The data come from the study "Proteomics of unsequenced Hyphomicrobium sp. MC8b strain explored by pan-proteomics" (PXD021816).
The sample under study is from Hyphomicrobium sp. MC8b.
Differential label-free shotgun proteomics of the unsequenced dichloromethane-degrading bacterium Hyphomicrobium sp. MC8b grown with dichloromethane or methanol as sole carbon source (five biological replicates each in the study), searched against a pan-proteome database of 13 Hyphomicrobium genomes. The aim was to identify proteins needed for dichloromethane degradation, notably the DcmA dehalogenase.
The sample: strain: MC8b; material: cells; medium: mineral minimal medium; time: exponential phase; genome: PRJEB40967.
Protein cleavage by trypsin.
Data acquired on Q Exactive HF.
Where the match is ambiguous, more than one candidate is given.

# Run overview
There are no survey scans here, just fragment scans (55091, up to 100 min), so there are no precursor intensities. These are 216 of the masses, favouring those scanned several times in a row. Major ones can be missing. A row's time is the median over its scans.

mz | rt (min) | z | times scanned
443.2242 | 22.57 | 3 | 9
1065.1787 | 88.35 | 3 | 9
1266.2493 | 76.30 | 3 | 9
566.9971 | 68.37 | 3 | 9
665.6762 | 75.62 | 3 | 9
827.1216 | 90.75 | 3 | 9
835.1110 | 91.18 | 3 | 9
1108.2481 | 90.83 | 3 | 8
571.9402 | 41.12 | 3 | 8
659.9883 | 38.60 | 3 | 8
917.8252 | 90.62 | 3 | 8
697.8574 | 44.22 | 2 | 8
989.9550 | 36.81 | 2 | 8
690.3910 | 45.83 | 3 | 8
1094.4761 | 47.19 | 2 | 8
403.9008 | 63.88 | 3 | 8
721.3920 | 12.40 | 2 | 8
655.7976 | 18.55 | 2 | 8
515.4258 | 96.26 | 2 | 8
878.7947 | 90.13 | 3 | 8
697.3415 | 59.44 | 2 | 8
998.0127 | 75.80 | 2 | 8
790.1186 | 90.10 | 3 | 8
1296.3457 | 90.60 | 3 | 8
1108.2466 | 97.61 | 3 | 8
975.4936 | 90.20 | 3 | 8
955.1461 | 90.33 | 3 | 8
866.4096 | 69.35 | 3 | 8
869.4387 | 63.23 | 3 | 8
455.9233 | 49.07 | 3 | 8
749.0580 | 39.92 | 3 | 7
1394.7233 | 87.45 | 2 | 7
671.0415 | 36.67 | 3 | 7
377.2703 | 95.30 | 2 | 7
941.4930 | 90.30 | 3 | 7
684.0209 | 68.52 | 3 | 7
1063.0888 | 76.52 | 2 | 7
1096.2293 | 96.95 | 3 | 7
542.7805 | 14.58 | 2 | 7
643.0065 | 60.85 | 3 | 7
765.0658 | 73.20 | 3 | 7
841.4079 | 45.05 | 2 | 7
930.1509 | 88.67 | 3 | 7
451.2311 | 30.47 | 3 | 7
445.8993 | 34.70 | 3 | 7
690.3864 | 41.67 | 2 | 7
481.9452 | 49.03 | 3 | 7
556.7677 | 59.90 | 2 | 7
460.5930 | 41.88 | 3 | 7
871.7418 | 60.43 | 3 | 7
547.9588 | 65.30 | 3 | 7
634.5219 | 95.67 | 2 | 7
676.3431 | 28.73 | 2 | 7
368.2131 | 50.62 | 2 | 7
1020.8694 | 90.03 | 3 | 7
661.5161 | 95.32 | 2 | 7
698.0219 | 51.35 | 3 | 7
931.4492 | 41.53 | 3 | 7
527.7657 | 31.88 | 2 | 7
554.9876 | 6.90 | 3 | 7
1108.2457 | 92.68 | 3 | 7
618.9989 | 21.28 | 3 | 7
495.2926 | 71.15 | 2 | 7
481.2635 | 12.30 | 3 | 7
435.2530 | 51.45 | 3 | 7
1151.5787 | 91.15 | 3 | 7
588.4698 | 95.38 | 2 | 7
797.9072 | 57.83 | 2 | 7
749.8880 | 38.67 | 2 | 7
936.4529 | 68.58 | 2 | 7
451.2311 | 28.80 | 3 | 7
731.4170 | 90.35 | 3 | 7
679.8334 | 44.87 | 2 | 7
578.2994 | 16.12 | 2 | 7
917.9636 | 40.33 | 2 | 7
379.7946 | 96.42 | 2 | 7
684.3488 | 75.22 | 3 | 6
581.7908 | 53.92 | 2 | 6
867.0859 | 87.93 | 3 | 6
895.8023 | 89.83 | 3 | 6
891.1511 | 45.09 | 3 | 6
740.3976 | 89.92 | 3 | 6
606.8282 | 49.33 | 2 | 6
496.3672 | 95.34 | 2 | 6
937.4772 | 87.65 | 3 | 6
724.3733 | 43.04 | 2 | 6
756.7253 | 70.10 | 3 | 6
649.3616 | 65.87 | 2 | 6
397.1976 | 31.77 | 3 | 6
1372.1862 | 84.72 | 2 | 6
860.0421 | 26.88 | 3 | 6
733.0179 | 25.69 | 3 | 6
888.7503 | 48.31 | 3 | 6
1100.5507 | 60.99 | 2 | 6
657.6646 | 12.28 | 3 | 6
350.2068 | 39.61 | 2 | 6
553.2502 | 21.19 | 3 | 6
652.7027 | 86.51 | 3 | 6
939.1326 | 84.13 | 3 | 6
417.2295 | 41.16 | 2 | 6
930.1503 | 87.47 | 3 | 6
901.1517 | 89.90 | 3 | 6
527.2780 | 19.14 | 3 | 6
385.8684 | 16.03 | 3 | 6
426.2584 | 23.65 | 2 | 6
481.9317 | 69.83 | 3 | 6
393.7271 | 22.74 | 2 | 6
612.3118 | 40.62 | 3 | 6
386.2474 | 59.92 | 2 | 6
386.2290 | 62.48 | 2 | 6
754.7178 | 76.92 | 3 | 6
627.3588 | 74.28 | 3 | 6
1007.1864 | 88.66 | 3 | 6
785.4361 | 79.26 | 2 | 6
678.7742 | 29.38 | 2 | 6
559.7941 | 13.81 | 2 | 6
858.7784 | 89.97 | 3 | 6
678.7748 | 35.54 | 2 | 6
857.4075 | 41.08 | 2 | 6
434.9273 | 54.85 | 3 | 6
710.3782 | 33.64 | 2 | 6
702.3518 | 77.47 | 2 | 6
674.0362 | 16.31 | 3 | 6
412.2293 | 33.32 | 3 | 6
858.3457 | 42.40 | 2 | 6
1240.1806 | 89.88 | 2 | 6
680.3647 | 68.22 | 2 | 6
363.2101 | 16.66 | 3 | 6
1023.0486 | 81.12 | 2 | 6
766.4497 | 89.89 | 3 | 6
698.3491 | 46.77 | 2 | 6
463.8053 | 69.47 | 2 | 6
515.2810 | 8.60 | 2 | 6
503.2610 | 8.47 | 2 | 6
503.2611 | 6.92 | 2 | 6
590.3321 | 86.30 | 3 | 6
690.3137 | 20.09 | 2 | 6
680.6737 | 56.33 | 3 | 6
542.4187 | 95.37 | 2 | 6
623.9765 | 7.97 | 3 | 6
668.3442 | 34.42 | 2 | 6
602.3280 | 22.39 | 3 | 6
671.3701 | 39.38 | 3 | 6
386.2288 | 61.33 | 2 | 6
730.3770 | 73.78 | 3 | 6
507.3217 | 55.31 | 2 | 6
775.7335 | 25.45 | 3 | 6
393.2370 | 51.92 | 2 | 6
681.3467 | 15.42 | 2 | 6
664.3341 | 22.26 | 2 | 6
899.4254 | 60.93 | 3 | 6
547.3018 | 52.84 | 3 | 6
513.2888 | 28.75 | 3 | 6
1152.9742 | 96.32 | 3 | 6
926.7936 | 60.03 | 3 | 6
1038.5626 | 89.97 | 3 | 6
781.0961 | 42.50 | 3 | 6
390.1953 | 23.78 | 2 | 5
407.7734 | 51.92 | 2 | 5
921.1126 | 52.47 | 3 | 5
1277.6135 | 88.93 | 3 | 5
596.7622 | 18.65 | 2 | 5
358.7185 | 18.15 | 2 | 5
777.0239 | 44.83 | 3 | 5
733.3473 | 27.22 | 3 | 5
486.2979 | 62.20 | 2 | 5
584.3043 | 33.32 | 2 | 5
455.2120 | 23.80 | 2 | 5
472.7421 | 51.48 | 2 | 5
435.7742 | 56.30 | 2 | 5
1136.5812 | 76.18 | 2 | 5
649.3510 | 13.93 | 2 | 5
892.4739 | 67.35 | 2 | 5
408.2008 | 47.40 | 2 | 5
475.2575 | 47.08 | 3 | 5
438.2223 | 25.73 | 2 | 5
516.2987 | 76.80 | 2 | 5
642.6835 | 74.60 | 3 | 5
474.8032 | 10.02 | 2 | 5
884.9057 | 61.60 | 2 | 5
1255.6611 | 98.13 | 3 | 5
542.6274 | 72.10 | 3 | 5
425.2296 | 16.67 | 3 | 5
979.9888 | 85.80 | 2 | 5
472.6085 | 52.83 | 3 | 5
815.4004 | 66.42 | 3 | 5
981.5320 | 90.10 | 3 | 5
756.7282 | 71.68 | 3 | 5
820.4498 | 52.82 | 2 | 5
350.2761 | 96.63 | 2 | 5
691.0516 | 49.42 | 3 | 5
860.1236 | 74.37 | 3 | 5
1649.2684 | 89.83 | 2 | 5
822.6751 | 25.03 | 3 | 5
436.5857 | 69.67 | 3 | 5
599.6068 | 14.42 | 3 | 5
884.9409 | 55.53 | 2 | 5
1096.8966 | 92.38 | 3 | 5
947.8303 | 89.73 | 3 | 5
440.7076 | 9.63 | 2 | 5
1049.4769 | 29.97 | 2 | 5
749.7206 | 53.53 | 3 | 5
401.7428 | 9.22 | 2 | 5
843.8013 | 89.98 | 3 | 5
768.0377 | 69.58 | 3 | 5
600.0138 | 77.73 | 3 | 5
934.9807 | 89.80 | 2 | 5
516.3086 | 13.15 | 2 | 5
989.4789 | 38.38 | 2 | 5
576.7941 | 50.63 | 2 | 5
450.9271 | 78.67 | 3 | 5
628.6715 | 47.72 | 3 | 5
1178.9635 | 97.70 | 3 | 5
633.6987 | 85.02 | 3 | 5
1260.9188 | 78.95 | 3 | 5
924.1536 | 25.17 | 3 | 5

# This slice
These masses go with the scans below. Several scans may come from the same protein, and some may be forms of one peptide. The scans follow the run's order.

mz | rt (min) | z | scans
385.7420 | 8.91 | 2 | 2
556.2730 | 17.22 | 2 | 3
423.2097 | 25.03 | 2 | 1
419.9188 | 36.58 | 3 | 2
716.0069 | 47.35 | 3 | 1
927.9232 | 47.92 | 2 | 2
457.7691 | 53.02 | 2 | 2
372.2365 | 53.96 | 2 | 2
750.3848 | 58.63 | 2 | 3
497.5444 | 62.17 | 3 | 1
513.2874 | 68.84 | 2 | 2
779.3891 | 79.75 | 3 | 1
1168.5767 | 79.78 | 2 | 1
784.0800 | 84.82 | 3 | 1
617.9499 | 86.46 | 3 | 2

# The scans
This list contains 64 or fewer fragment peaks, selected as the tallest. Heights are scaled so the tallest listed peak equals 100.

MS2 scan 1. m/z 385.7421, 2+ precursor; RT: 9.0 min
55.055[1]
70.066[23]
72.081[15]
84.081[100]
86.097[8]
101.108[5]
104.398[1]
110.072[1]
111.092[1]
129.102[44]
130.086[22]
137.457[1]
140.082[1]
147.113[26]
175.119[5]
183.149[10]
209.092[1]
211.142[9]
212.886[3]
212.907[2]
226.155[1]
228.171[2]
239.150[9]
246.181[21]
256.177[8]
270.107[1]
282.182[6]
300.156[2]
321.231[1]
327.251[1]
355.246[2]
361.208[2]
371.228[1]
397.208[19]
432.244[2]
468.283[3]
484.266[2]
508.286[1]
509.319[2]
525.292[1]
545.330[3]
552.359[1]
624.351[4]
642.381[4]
Best candidate: KPLADVK (99%)
From: Probable periplasmic serine endoprotease DegP-like (SAMN04488557_2653, A0A1I7NPR8, Hyphomicrobium facile)
Ion assignments:
mz,ion
70.066,imm P
72.081,imm V
84.081,imm K-NH3
86.097,imm L/I
101.108,a1+
129.102,y1-H2O+
130.086,y1-NH3+
147.113,y1+
226.155,b2+
228.171,y2-H2O+
246.181,y2+
282.182,int(PLA)
300.156,int(LAD)
321.231,b3-H2O+
361.208,y3+
397.208,int(PLAD)
432.244,y4+
545.330,y5+
642.381,y6+

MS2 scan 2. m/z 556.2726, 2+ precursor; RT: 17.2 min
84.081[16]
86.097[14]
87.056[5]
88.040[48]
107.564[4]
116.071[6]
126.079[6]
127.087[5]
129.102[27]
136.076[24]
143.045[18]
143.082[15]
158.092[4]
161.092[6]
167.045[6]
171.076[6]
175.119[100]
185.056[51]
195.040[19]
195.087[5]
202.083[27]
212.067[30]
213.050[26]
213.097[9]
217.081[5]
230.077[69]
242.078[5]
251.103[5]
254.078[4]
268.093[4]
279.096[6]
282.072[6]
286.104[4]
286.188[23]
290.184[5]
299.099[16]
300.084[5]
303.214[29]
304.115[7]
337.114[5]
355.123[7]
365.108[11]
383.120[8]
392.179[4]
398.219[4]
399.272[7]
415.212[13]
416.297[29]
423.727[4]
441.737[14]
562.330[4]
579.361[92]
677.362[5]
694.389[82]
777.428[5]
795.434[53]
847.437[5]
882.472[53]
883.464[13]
Best candidate: DNSTDYIKR (99%)
From: Signal peptidase I (HYPDE_34148, N0BDE6, Hyphomicrobium denitrificans)
Ion assignments:
mz,ion
84.081,imm K-NH3
86.097,imm L/I
87.056,imm N
88.040,a1+
136.076,imm Y
158.092,y1-NH3+
175.119,y1+
202.083,a2+
212.067,b2-H2O+
213.050,b2-NH3+
217.081,int(TD)
230.077,b2+
251.103,int(DY-CO)
279.096,int(DY)
286.104,int(STD-H2O)
286.188,y2-NH3+
290.184,y4++
299.099,b3-H2O+
300.084,b3-NH3+
303.214,y2+
304.115,int(STD)
392.179,int(DYI)
398.219,y6++
399.272,y3-NH3+
416.297,y3+
441.737,y7++
562.330,y4-NH3+
579.361,y4+
677.362,y5-NH3+
694.389,y5+
777.428,y6-H2O+
795.434,y6+
882.472,y7+

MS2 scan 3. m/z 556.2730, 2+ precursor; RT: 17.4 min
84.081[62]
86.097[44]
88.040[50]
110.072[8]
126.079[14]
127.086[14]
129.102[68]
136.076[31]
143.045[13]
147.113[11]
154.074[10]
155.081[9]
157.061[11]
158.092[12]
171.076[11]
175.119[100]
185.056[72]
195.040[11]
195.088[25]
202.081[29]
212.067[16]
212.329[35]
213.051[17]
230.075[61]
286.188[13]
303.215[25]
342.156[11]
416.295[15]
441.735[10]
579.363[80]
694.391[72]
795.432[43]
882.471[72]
The same precursor as scan 2 and at about the same time. Shared peaks include scan 2's y1+, y2+, y3+, y4+, y5+, y6+, y7+ and y7++.
Best candidate: DNSTDYIKR (99%)
From: Signal peptidase I (HYPDE_34148, N0BDE6, Hyphomicrobium denitrificans)
Ion assignments:
mz,ion
84.081,imm K-NH3
86.097,imm L/I
88.040,a1+
136.076,imm Y
158.092,y1-NH3+
175.119,y1+
202.081,a2+
212.067,b2-H2O+
213.051,b2-NH3+
230.075,b2+
286.188,y2-NH3+
303.215,y2+
416.295,y3+
441.735,y7++
579.363,y4+
694.391,y5+
795.432,y6+
882.471,y7+

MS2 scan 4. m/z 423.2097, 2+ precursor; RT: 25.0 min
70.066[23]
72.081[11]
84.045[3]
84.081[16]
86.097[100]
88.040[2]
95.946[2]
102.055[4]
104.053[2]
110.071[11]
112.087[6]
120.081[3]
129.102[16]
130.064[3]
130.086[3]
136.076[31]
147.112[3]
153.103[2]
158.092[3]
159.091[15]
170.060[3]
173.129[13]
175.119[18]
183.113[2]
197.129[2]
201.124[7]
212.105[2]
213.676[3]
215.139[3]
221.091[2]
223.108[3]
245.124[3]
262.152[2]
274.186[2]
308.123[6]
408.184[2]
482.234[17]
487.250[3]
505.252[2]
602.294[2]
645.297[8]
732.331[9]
Best candidate: LSYGYSR (98%)
From: Signal peptidase I (HYPDE_34148, N0BDE6, Hyphomicrobium denitrificans)
Ion assignments:
mz,ion
86.097,imm L/I
112.087,imm R-NH3
136.076,imm Y
158.092,y1-NH3+
173.129,a2+
175.119,y1+
183.113,b2-H2O+
201.124,b2+
221.091,int(YG)
245.124,y2-NH3+
262.152,y2+
308.123,int(SYG)
408.184,y3-NH3+
482.234,y4+
645.297,y5+
732.331,y6+

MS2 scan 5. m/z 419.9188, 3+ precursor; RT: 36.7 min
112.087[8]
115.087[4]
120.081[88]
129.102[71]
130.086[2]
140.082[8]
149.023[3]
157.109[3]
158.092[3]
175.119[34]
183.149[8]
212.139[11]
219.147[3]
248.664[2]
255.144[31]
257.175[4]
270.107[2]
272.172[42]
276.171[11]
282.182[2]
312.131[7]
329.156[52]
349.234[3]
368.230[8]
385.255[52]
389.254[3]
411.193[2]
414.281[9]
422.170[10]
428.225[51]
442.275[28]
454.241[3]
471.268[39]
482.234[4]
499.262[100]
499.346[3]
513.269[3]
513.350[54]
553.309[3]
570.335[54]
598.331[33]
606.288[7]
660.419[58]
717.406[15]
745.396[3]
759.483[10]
Best candidate: RGDVAVFKLPR (99%)
From: Signal peptidase I (HYPDE_34148, N0BDE6, Hyphomicrobium denitrificans)
Ion assignments:
mz,ion
112.087,imm R-NH3
120.081,imm F
157.109,y1-H2O+
158.092,y1-NH3+
175.119,y1+
248.664,y4-NH3++
255.144,y2-NH3+
257.175,y4++
272.172,y2+
276.171,int(FK)
312.131,b3-NH3+
329.156,b3+
368.230,y3-NH3+
385.255,y3+
389.254,int(FKL)
411.193,b4-NH3+
428.225,b4+
471.268,a5+
482.234,b5-NH3+
499.262,b5+
513.350,y4+
570.335,a6+
598.331,b6+
660.419,y5+
717.406,a7+
745.396,b7+
759.483,y6+

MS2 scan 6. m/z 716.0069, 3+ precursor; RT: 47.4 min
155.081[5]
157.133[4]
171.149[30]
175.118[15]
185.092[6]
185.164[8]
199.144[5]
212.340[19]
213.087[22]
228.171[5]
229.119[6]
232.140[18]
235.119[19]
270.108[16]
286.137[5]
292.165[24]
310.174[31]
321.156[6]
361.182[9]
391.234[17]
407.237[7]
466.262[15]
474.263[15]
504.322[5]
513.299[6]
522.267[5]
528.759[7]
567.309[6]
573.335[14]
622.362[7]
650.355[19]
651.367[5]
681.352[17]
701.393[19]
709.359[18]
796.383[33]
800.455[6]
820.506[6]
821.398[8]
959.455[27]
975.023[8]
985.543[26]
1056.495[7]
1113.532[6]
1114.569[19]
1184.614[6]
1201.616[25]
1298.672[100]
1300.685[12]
Best candidate: YKVLDSDPDGPYDNTGVYK (98%)
From: Signal peptidase I (HYPDE_34148, N0BDE6, Hyphomicrobium denitrificans)
Ion assignments:
mz,ion
270.108,int(PDG)
292.165,b2+
310.174,y2+
391.234,b3+
466.262,y4+
504.322,b4+
528.759,y9++
567.309,y5+
681.352,y6+
796.383,y7+
821.398,b7+
959.455,y8+
1056.495,y9+
1113.532,y10+

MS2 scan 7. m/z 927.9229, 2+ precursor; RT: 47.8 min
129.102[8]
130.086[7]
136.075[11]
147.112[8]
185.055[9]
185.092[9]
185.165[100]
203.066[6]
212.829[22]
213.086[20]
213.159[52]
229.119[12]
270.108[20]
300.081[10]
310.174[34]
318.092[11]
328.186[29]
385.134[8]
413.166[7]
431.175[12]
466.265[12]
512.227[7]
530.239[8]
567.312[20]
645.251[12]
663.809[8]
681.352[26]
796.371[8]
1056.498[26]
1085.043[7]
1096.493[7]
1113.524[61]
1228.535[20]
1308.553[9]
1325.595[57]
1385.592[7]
Against scan 6, this peptide measures about 291.17 Da lighter. Shared peaks include that scan's y2+, y4+, y5+, y6+, y7+, y9+ and y10+. Moved by the same mass: scan 6's b4+ to 213.159 (b2+ here), b7+ to 530.239 (b5+ here).
Best candidate: VLDSDPDGPYDNTGVYK (99%)
From: Signal peptidase I (HYPDE_34148, N0BDE6, Hyphomicrobium denitrificans)
Ion assignments:
mz,ion
129.102,y1-H2O+
130.086,y1-NH3+
136.075,imm Y
147.112,y1+
185.055,int(DS-H2O)
185.092,int(DP-CO)
185.165,a2+
203.066,int(DS)
213.086,int(DP)
213.159,b2+
229.119,int(LD)
270.108,int(PDG)
300.081,int(DSD-H2O)
310.174,y2+
318.092,int(DSD)
328.186,b3+
385.134,int(DPDG)
431.175,int(LDSD)
466.265,y4+
512.227,b5-H2O+
530.239,b5+
567.312,y5+
645.251,int(PDGPYD)
681.352,y6+
796.371,y7+
1056.498,y9+
1096.493,y10-NH3+
1113.524,y10+
1228.535,y11+
1325.595,y12+

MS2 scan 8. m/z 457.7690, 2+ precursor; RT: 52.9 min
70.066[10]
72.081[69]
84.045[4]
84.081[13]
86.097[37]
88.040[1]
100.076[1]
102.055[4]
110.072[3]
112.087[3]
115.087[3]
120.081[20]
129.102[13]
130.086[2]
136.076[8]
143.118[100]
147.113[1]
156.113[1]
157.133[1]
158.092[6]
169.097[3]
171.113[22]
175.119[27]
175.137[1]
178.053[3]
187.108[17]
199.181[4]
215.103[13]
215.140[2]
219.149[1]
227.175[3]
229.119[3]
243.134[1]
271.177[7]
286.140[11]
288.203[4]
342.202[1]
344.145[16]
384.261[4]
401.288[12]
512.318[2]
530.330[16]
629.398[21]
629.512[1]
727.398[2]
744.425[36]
Best candidate: AVDVELLR (99%)
From: a variant or close relative of Probable periplasmic serine endoprotease DegP-like (SAMN04488557_2653, A0A1I7NPR8, Hyphomicrobium facile)
Ion assignments:
mz,ion
72.081,imm V
84.045,imm E-H2O
86.097,imm L/I
88.040,imm D
102.055,imm E
112.087,imm R-NH3
143.118,a2+
158.092,y1-NH3+
171.113,b2+
175.119,y1+
187.108,int(VD-CO)
199.181,int(LL-CO)
215.103,int(VD)
215.140,int(EL-CO)
227.175,int(LL)
229.119,int(VE)
243.134,int(EL)
271.177,y2-NH3+
286.140,b3+
288.203,y2+
342.202,int(VEL)
344.145,int(DVE)
384.261,y3-NH3+
401.288,y3+
512.318,y4-H2O+
530.330,y4+
629.398,y5+
727.398,y6-NH3+
744.425,y6+

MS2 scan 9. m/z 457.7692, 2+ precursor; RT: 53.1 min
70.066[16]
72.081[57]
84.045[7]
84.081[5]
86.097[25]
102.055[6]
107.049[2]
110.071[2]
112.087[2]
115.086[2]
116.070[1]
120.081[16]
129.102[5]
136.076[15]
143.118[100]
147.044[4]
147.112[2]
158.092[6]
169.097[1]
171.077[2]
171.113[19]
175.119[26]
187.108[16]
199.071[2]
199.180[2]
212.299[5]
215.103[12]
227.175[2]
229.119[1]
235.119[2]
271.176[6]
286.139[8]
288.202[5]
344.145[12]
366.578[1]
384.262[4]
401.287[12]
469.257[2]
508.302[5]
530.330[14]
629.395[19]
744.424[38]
The same precursor as scan 8 and at about the same time. The peaks in common include that scan's b2+, b3+, y1+, y2+, y3+, y4+, y5+ and y6+.
Best candidate: AVDVELLR (99%)
From: a variant or close relative of Probable periplasmic serine endoprotease DegP-like (SAMN04488557_2653, A0A1I7NPR8, Hyphomicrobium facile)
Ion assignments:
mz,ion
72.081,imm V
84.045,imm E-H2O
86.097,imm L/I
102.055,imm E
112.087,imm R-NH3
143.118,a2+
158.092,y1-NH3+
171.113,b2+
175.119,y1+
187.108,int(VD-CO)
199.180,int(LL-CO)
215.103,int(VD)
227.175,int(LL)
229.119,int(VE)
271.176,y2-NH3+
286.139,b3+
288.202,y2+
344.145,int(DVE)
384.262,y3-NH3+
401.287,y3+
530.330,y4+
629.395,y5+
744.424,y6+

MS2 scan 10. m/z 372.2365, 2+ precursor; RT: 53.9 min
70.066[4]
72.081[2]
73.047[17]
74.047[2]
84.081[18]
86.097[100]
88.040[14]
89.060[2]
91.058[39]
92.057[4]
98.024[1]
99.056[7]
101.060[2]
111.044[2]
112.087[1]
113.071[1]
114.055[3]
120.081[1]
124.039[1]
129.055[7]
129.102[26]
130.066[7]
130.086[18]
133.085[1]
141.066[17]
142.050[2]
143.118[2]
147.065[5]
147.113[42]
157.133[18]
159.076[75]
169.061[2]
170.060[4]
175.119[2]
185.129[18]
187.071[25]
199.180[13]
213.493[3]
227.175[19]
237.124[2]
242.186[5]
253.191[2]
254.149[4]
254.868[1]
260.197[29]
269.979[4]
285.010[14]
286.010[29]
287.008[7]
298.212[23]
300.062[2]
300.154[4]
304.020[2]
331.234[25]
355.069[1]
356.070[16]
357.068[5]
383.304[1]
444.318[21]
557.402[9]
Best candidate: ADLALLK (35%); else another sequence or form (65%)
From: Probable periplasmic serine endoprotease DegP-like (SAMN04488557_2653, A0A1I7NPR8, Hyphomicrobium facile), if the peptide is right
Ion assignments:
mz,ion
84.081,imm K-NH3
86.097,imm L/I
88.040,imm D
129.102,y1-H2O+
130.086,y1-NH3+
147.113,y1+
157.133,int(LA-CO)
159.076,a2+
169.061,b2-H2O+
185.129,int(LA)
187.071,b2+
199.180,int(LL-CO)
227.175,int(LL)
242.186,y2-H2O+
260.197,y2+
298.212,int(LAL)
300.154,b3+
444.318,y4+
557.402,y5+

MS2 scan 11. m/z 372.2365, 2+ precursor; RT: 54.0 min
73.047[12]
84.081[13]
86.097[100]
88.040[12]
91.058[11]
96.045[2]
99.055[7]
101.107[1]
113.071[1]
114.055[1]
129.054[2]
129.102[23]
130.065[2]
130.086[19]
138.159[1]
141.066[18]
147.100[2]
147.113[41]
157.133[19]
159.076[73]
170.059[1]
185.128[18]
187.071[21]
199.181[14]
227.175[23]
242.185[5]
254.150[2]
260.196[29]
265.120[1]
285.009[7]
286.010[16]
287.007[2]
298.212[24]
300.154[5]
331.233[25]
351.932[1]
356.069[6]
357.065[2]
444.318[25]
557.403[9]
Best candidate: ADLALLK (55%); else another sequence or form (45%)
From: Probable periplasmic serine endoprotease DegP-like (SAMN04488557_2653, A0A1I7NPR8, Hyphomicrobium facile), if the peptide is right
Ion assignments:
mz,ion
84.081,imm K-NH3
86.097,imm L/I
88.040,imm D
101.107,imm K
129.102,y1-H2O+
130.086,y1-NH3+
147.113,y1+
157.133,int(LA-CO)
159.076,a2+
185.128,int(LA)
187.071,b2+
199.181,int(LL-CO)
227.175,int(LL)
242.185,y2-H2O+
260.196,y2+
298.212,int(LAL)
300.154,b3+
444.318,y4+
557.403,y5+

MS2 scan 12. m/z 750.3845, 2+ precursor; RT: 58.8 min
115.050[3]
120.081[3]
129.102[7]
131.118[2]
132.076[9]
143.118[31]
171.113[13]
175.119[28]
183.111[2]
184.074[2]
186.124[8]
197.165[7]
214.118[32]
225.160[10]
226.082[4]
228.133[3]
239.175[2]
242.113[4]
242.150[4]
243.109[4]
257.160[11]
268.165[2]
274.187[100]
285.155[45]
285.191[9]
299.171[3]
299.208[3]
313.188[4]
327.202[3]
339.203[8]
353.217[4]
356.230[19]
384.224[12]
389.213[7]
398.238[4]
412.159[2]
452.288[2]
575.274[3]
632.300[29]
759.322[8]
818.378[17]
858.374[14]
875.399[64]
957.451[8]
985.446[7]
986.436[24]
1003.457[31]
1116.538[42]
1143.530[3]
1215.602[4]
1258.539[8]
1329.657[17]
Best candidate: AIGGVVQGWGGEDVR (99%)
From: Outer membrane protein assembly factor BamA (bamA, A0A1I7NFZ1, Hyphomicrobium facile)
Ion assignments:
mz,ion
115.050,int(GG)
143.118,int(IG-CO)
171.113,int(IG)
175.119,y1+
214.118,int(GGV)
228.133,int(VQ)
242.150,b3+
257.160,y2-NH3+
274.187,y2+
285.155,int(VQG)
299.171,b4+
313.188,int(GGVV)
327.202,int(VVQ)
384.224,int(GVVQ)
389.213,y3+
398.238,b5+
575.274,y5+
632.300,y6+
818.378,y7+
858.374,y8-NH3+
875.399,y8+
985.446,y9-H2O+
986.436,y9-NH3+
1003.457,y9+

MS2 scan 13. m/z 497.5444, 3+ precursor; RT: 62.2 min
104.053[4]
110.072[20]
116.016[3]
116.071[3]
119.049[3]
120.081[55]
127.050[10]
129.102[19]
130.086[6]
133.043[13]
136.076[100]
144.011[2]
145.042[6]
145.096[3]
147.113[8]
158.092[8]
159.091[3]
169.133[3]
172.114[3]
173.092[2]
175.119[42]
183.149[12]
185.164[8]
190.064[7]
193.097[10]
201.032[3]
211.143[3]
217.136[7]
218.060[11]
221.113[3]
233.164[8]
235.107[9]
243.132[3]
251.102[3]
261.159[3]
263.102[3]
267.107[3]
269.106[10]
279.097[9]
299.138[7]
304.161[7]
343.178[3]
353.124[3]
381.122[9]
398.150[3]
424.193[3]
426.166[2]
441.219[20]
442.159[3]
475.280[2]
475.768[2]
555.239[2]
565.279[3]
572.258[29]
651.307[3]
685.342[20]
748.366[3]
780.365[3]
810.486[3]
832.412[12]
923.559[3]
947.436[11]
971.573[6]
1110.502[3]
Best candidate: C(+57.02)GYYDFLMHER (99%)
From: Zinc-or iron-chelating domain-containing protein (SAMN04488557_1130, A0A1I7N2U5, Hyphomicrobium facile)
Ion assignments:
mz,ion
104.053,imm M
110.072,imm H
120.081,imm F
133.043,a1+
136.076,imm Y
158.092,y1-NH3+
175.119,y1+
190.064,a2+
218.060,b2+
221.113,y3++
233.164,int(FL-CO)
235.107,int(DF-CO)
251.102,int(YD-CO)
261.159,int(FL)
263.102,int(DF)
267.107,int(HE)
269.106,int(MH)
279.097,int(YD)
304.161,y2+
343.178,y5++
353.124,a3+
381.122,b3+
398.150,int(MHE)
424.193,y3-NH3+
426.166,int(YDF)
441.219,y3+
442.159,int(YYD)
555.239,y4-NH3+
572.258,y4+
685.342,y5+
832.412,y6+
947.436,y7+
1110.502,y8+

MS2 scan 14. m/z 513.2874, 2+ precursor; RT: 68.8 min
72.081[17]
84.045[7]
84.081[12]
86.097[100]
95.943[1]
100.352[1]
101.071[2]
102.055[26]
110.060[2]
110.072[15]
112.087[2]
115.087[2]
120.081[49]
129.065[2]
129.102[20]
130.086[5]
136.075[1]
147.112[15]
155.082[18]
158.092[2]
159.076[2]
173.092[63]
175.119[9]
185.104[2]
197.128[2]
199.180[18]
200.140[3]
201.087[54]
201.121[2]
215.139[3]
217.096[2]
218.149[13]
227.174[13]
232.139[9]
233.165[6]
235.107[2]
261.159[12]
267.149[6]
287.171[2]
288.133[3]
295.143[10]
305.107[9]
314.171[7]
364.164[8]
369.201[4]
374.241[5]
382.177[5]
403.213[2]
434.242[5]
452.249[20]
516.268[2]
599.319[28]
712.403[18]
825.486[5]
Best candidate: AEIIFFSAK (99%)
From: a variant or close relative of Signal peptidase I (HYPDE_34148, N0BDE6, Hyphomicrobium denitrificans)
Ion assignments:
mz,ion
84.045,imm E-H2O
84.081,imm K-NH3
86.097,imm L/I
102.055,imm E
120.081,imm F
129.102,y1-H2O+
130.086,y1-NH3+
147.112,y1+
159.076,int(SA)
173.092,a2+
199.180,int(II-CO)
200.140,y2-H2O+
201.087,b2+
201.121,y2-NH3+
217.096,int(FS-H2O)
218.149,y2+
227.174,int(II)
233.165,int(IF-CO)
235.107,int(FS)
261.159,int(IF)
267.149,int(FF-CO)
287.171,y3-H2O+
295.143,int(FF)
314.171,b3+
364.164,int(FFS-H2O)
374.241,int(IIF)
382.177,int(FFS)
434.242,y4-H2O+
452.249,y4+
599.319,y5+
712.403,y6+
825.486,y7+

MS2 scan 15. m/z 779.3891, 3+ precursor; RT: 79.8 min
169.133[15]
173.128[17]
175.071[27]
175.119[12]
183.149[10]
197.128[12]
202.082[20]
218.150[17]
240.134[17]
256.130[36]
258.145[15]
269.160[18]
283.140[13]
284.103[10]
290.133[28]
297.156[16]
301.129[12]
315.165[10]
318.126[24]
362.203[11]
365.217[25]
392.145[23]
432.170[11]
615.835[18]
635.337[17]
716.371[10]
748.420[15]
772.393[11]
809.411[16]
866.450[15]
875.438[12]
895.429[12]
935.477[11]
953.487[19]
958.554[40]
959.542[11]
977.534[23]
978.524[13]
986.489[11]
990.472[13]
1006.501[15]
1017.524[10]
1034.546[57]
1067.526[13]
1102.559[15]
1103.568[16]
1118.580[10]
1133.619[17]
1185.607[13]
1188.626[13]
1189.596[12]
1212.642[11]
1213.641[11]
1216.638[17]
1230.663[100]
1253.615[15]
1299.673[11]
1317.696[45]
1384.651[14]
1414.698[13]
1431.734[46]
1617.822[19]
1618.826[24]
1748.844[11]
Best candidate: SSVGGSLMWNSPVGPLRMDFAK (99%)
From: Outer membrane protein assembly factor BamA (bamA, A0A1I7NFZ1, Hyphomicrobium facile)
Ion assignments:
mz,ion
169.133,int(PV-CO)
175.071,b2+
197.128,int(PV)
202.082,int(NS)
218.150,y2+
240.134,int(GSL-H2O)
256.130,b3-H2O+
258.145,int(GSL)
290.133,int(MW-CO)
301.129,int(WN)
315.165,int(GGSL)
318.126,int(MW)
365.217,y3+
432.170,int(MWN)
615.835,y11++
716.371,y13++
809.411,y14++
977.534,y8+
986.489,b19++
1017.524,y9-NH3+
1034.546,y9+
1133.619,y10+
1212.642,y11-H2O+
1213.641,y11-NH3+
1230.663,y11+
1299.673,y12-H2O+
1317.696,y12+
1414.698,y13-NH3+
1431.734,y13+
1617.822,y14+
1618.826,y14+ isotope
1748.844,y15+

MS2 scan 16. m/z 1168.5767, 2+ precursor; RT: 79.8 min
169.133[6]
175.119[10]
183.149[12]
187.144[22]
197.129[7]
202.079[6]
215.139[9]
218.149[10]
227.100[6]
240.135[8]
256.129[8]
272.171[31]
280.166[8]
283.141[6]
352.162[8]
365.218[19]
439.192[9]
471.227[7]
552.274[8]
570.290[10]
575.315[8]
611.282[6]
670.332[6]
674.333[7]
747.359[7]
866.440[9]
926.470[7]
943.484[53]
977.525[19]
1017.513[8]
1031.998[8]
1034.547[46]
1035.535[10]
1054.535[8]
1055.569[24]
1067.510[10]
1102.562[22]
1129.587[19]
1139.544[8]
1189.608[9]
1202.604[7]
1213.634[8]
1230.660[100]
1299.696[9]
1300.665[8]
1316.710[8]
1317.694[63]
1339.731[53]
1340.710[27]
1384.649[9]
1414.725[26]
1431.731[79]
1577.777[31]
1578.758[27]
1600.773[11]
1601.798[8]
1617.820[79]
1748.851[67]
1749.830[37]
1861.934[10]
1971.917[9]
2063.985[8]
Same neutral mass as scan 15, at another charge and at about the same time. Shared peaks include that scan's y3+, y8+, y9+, y11+, y12+, y13+, y14+ and y15+.
Best candidate: SSVGGSLMWNSPVGPLRMDFAK (99%)
From: Outer membrane protein assembly factor BamA (bamA, A0A1I7NFZ1, Hyphomicrobium facile)
Ion assignments:
mz,ion
169.133,int(PV-CO)
197.129,int(PV)
202.079,int(NS)
218.149,y2+
256.129,b3-H2O+
365.218,y3+
570.290,b7-H2O+
611.282,y5+
977.525,y8+
1017.513,y9-NH3+
1031.998,y19++
1034.547,y9+
1213.634,y11-NH3+
1230.660,y11+
1299.696,y12-H2O+
1300.665,y12-NH3+
1317.694,y12+
1414.725,y13-NH3+
1431.731,y13+
1600.773,y14-NH3+
1617.820,y14+
1748.851,y15+
1861.934,y16+
1971.917,b19+

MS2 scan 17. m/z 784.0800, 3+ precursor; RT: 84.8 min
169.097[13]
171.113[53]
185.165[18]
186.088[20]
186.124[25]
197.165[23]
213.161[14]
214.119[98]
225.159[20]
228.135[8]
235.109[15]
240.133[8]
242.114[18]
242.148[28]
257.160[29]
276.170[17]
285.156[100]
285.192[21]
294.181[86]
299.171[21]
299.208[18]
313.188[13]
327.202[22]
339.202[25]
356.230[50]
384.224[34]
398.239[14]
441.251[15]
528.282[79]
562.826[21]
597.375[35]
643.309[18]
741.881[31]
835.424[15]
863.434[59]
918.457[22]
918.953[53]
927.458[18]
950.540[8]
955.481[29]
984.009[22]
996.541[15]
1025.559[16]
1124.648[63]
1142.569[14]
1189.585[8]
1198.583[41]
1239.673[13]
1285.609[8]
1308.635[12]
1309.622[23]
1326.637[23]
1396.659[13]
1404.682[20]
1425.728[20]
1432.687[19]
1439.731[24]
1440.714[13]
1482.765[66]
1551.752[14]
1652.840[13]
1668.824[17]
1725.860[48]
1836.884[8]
Compared with scan 12, this peptide measures about 850.46 Da heavier. Recurring here: that scan's b3+, b4+ and b5+. Moved by the same mass: that scan's y2+ to 1124.648 (y9+ here), y3+ to 1239.673 (y10+ here), y5+ to 1425.728 (y12+ here), y6+ to 1482.765 (y13+ here), y7+ to 1668.824 (y14+ here).
Best candidate: AIGGVVQGWGGEDVRLLDAYFK (99%)
From: Outer membrane protein assembly factor BamA (bamA, A0A1I7NFZ1, Hyphomicrobium facile)
Ion assignments:
mz,ion
171.113,int(IG)
186.088,int(QG)
214.119,int(GGV)
228.135,int(VQ)
235.109,int(AY)
242.148,b3+
276.170,y2-H2O+
285.156,int(VQG)
294.181,y2+
299.171,b4+
313.188,int(GGVV)
327.202,int(VVQ)
384.224,int(GVVQ)
398.239,b5+
528.282,y4+
562.826,y9++
643.309,y5+
741.881,y13++
863.434,y15++
918.457,y16-H2O++
918.953,y16-NH3++
927.458,y16++
1124.648,y9+
1239.673,y10+
1308.635,b14-NH3+
1425.728,y12+
1482.765,y13+
1668.824,y14+
1725.860,y15+
1836.884,y16-NH3+

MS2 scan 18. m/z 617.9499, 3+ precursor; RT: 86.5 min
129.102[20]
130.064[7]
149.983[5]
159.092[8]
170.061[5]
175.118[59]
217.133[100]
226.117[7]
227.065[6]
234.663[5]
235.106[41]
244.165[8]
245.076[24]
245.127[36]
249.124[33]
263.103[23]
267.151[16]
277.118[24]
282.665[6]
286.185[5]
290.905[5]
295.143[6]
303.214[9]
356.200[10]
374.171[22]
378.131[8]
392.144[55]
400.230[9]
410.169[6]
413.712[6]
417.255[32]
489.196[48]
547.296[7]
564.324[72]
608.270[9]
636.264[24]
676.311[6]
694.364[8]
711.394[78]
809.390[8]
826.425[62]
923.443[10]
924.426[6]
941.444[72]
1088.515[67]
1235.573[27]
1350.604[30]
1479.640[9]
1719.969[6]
Best candidate: GAPFEDFFDDFFNKR (99%)
From: Probable periplasmic serine endoprotease DegP-like (SAMN04488557_2653, A0A1I7NPR8, Hyphomicrobium facile)
Ion assignments:
mz,ion
175.118,y1+
217.133,int(PF-CO)
226.117,b3+
227.065,int(ED-H2O)
235.106,int(DF-CO)
245.076,int(ED)
245.127,int(PF)
249.124,int(FE-CO)
263.103,int(DF)
267.151,int(FF-CO)
277.118,int(FE)
282.665,y4++
286.185,y2-NH3+
295.143,int(FF)
303.214,y2+
356.200,y5++
374.171,int(PFE)
378.131,int(FDD)
392.144,int(FED)
400.230,y3-NH3+
410.169,int(DFF)
413.712,y6++
417.255,y3+
489.196,int(PFED)
547.296,y4-NH3+
564.324,y4+
636.264,int(PFEDF)
694.364,y5-NH3+
711.394,y5+
809.390,y6-NH3+
826.425,y6+
923.443,y7-H2O+
924.426,y7-NH3+
941.444,y7+
1088.515,y8+
1235.573,y9+
1350.604,y10+
1479.640,y11+

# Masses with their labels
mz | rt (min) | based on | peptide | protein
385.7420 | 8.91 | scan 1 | KPLADVK | Probable periplasmic serine endoprotease DegP-like (A0A1I7NPR8)
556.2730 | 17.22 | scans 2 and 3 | DNSTDYIKR | Signal peptidase I (N0BDE6)
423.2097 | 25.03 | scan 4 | LSYGYSR | Signal peptidase I (N0BDE6)
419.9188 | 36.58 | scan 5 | RGDVAVFKLPR | Signal peptidase I (N0BDE6)
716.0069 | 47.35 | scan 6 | YKVLDSDPDGPYDNTGVYK | Signal peptidase I (N0BDE6)
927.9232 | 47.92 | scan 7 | VLDSDPDGPYDNTGVYK | Signal peptidase I (N0BDE6)
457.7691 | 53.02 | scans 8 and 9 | AVDVELLR | a variant or close relative of Probable periplasmic serine endoprotease DegP-like (A0A1I7NPR8)
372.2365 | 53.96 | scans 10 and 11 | ADLALLK (uncertain) | Probable periplasmic serine endoprotease DegP-like (A0A1I7NPR8), if the peptide is right
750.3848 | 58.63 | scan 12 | AIGGVVQGWGGEDVR | bamA
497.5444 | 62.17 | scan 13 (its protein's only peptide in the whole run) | C(+57.02)GYYDFLMHER | Zinc-or iron-chelating domain-containing protein (A0A1I7N2U5) (rests on one peptide)
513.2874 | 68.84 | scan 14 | AEIIFFSAK | a variant or close relative of Signal peptidase I (N0BDE6)
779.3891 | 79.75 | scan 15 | SSVGGSLMWNSPVGPLRMDFAK | bamA
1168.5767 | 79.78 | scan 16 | SSVGGSLMWNSPVGPLRMDFAK | bamA
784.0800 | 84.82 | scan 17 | AIGGVVQGWGGEDVRLLDAYFK | bamA
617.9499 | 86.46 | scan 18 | GAPFEDFFDDFFNKR | Probable periplasmic serine endoprotease DegP-like (A0A1I7NPR8)

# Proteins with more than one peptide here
- Scans 1, 8, 9 and 18: 3 peptides of Probable periplasmic serine endoprotease DegP-like (SAMN04488557_2653, A0A1I7NPR8, Hyphomicrobium facile) or of its close relatives. Scans 10 and 11 may belong here too.
- Scans 2, 3, 4, 5, 6, 7 and 14: 6 peptides of Signal peptidase I (HYPDE_34148, N0BDE6, Hyphomicrobium denitrificans) or of its close relatives.
- Scans 12, 15, 16 and 17: 3 peptides of Outer membrane protein assembly factor BamA (bamA, A0A1I7NFZ1, Hyphomicrobium facile). These scans cover residues 644-665 and 753-774 of its 795 residues.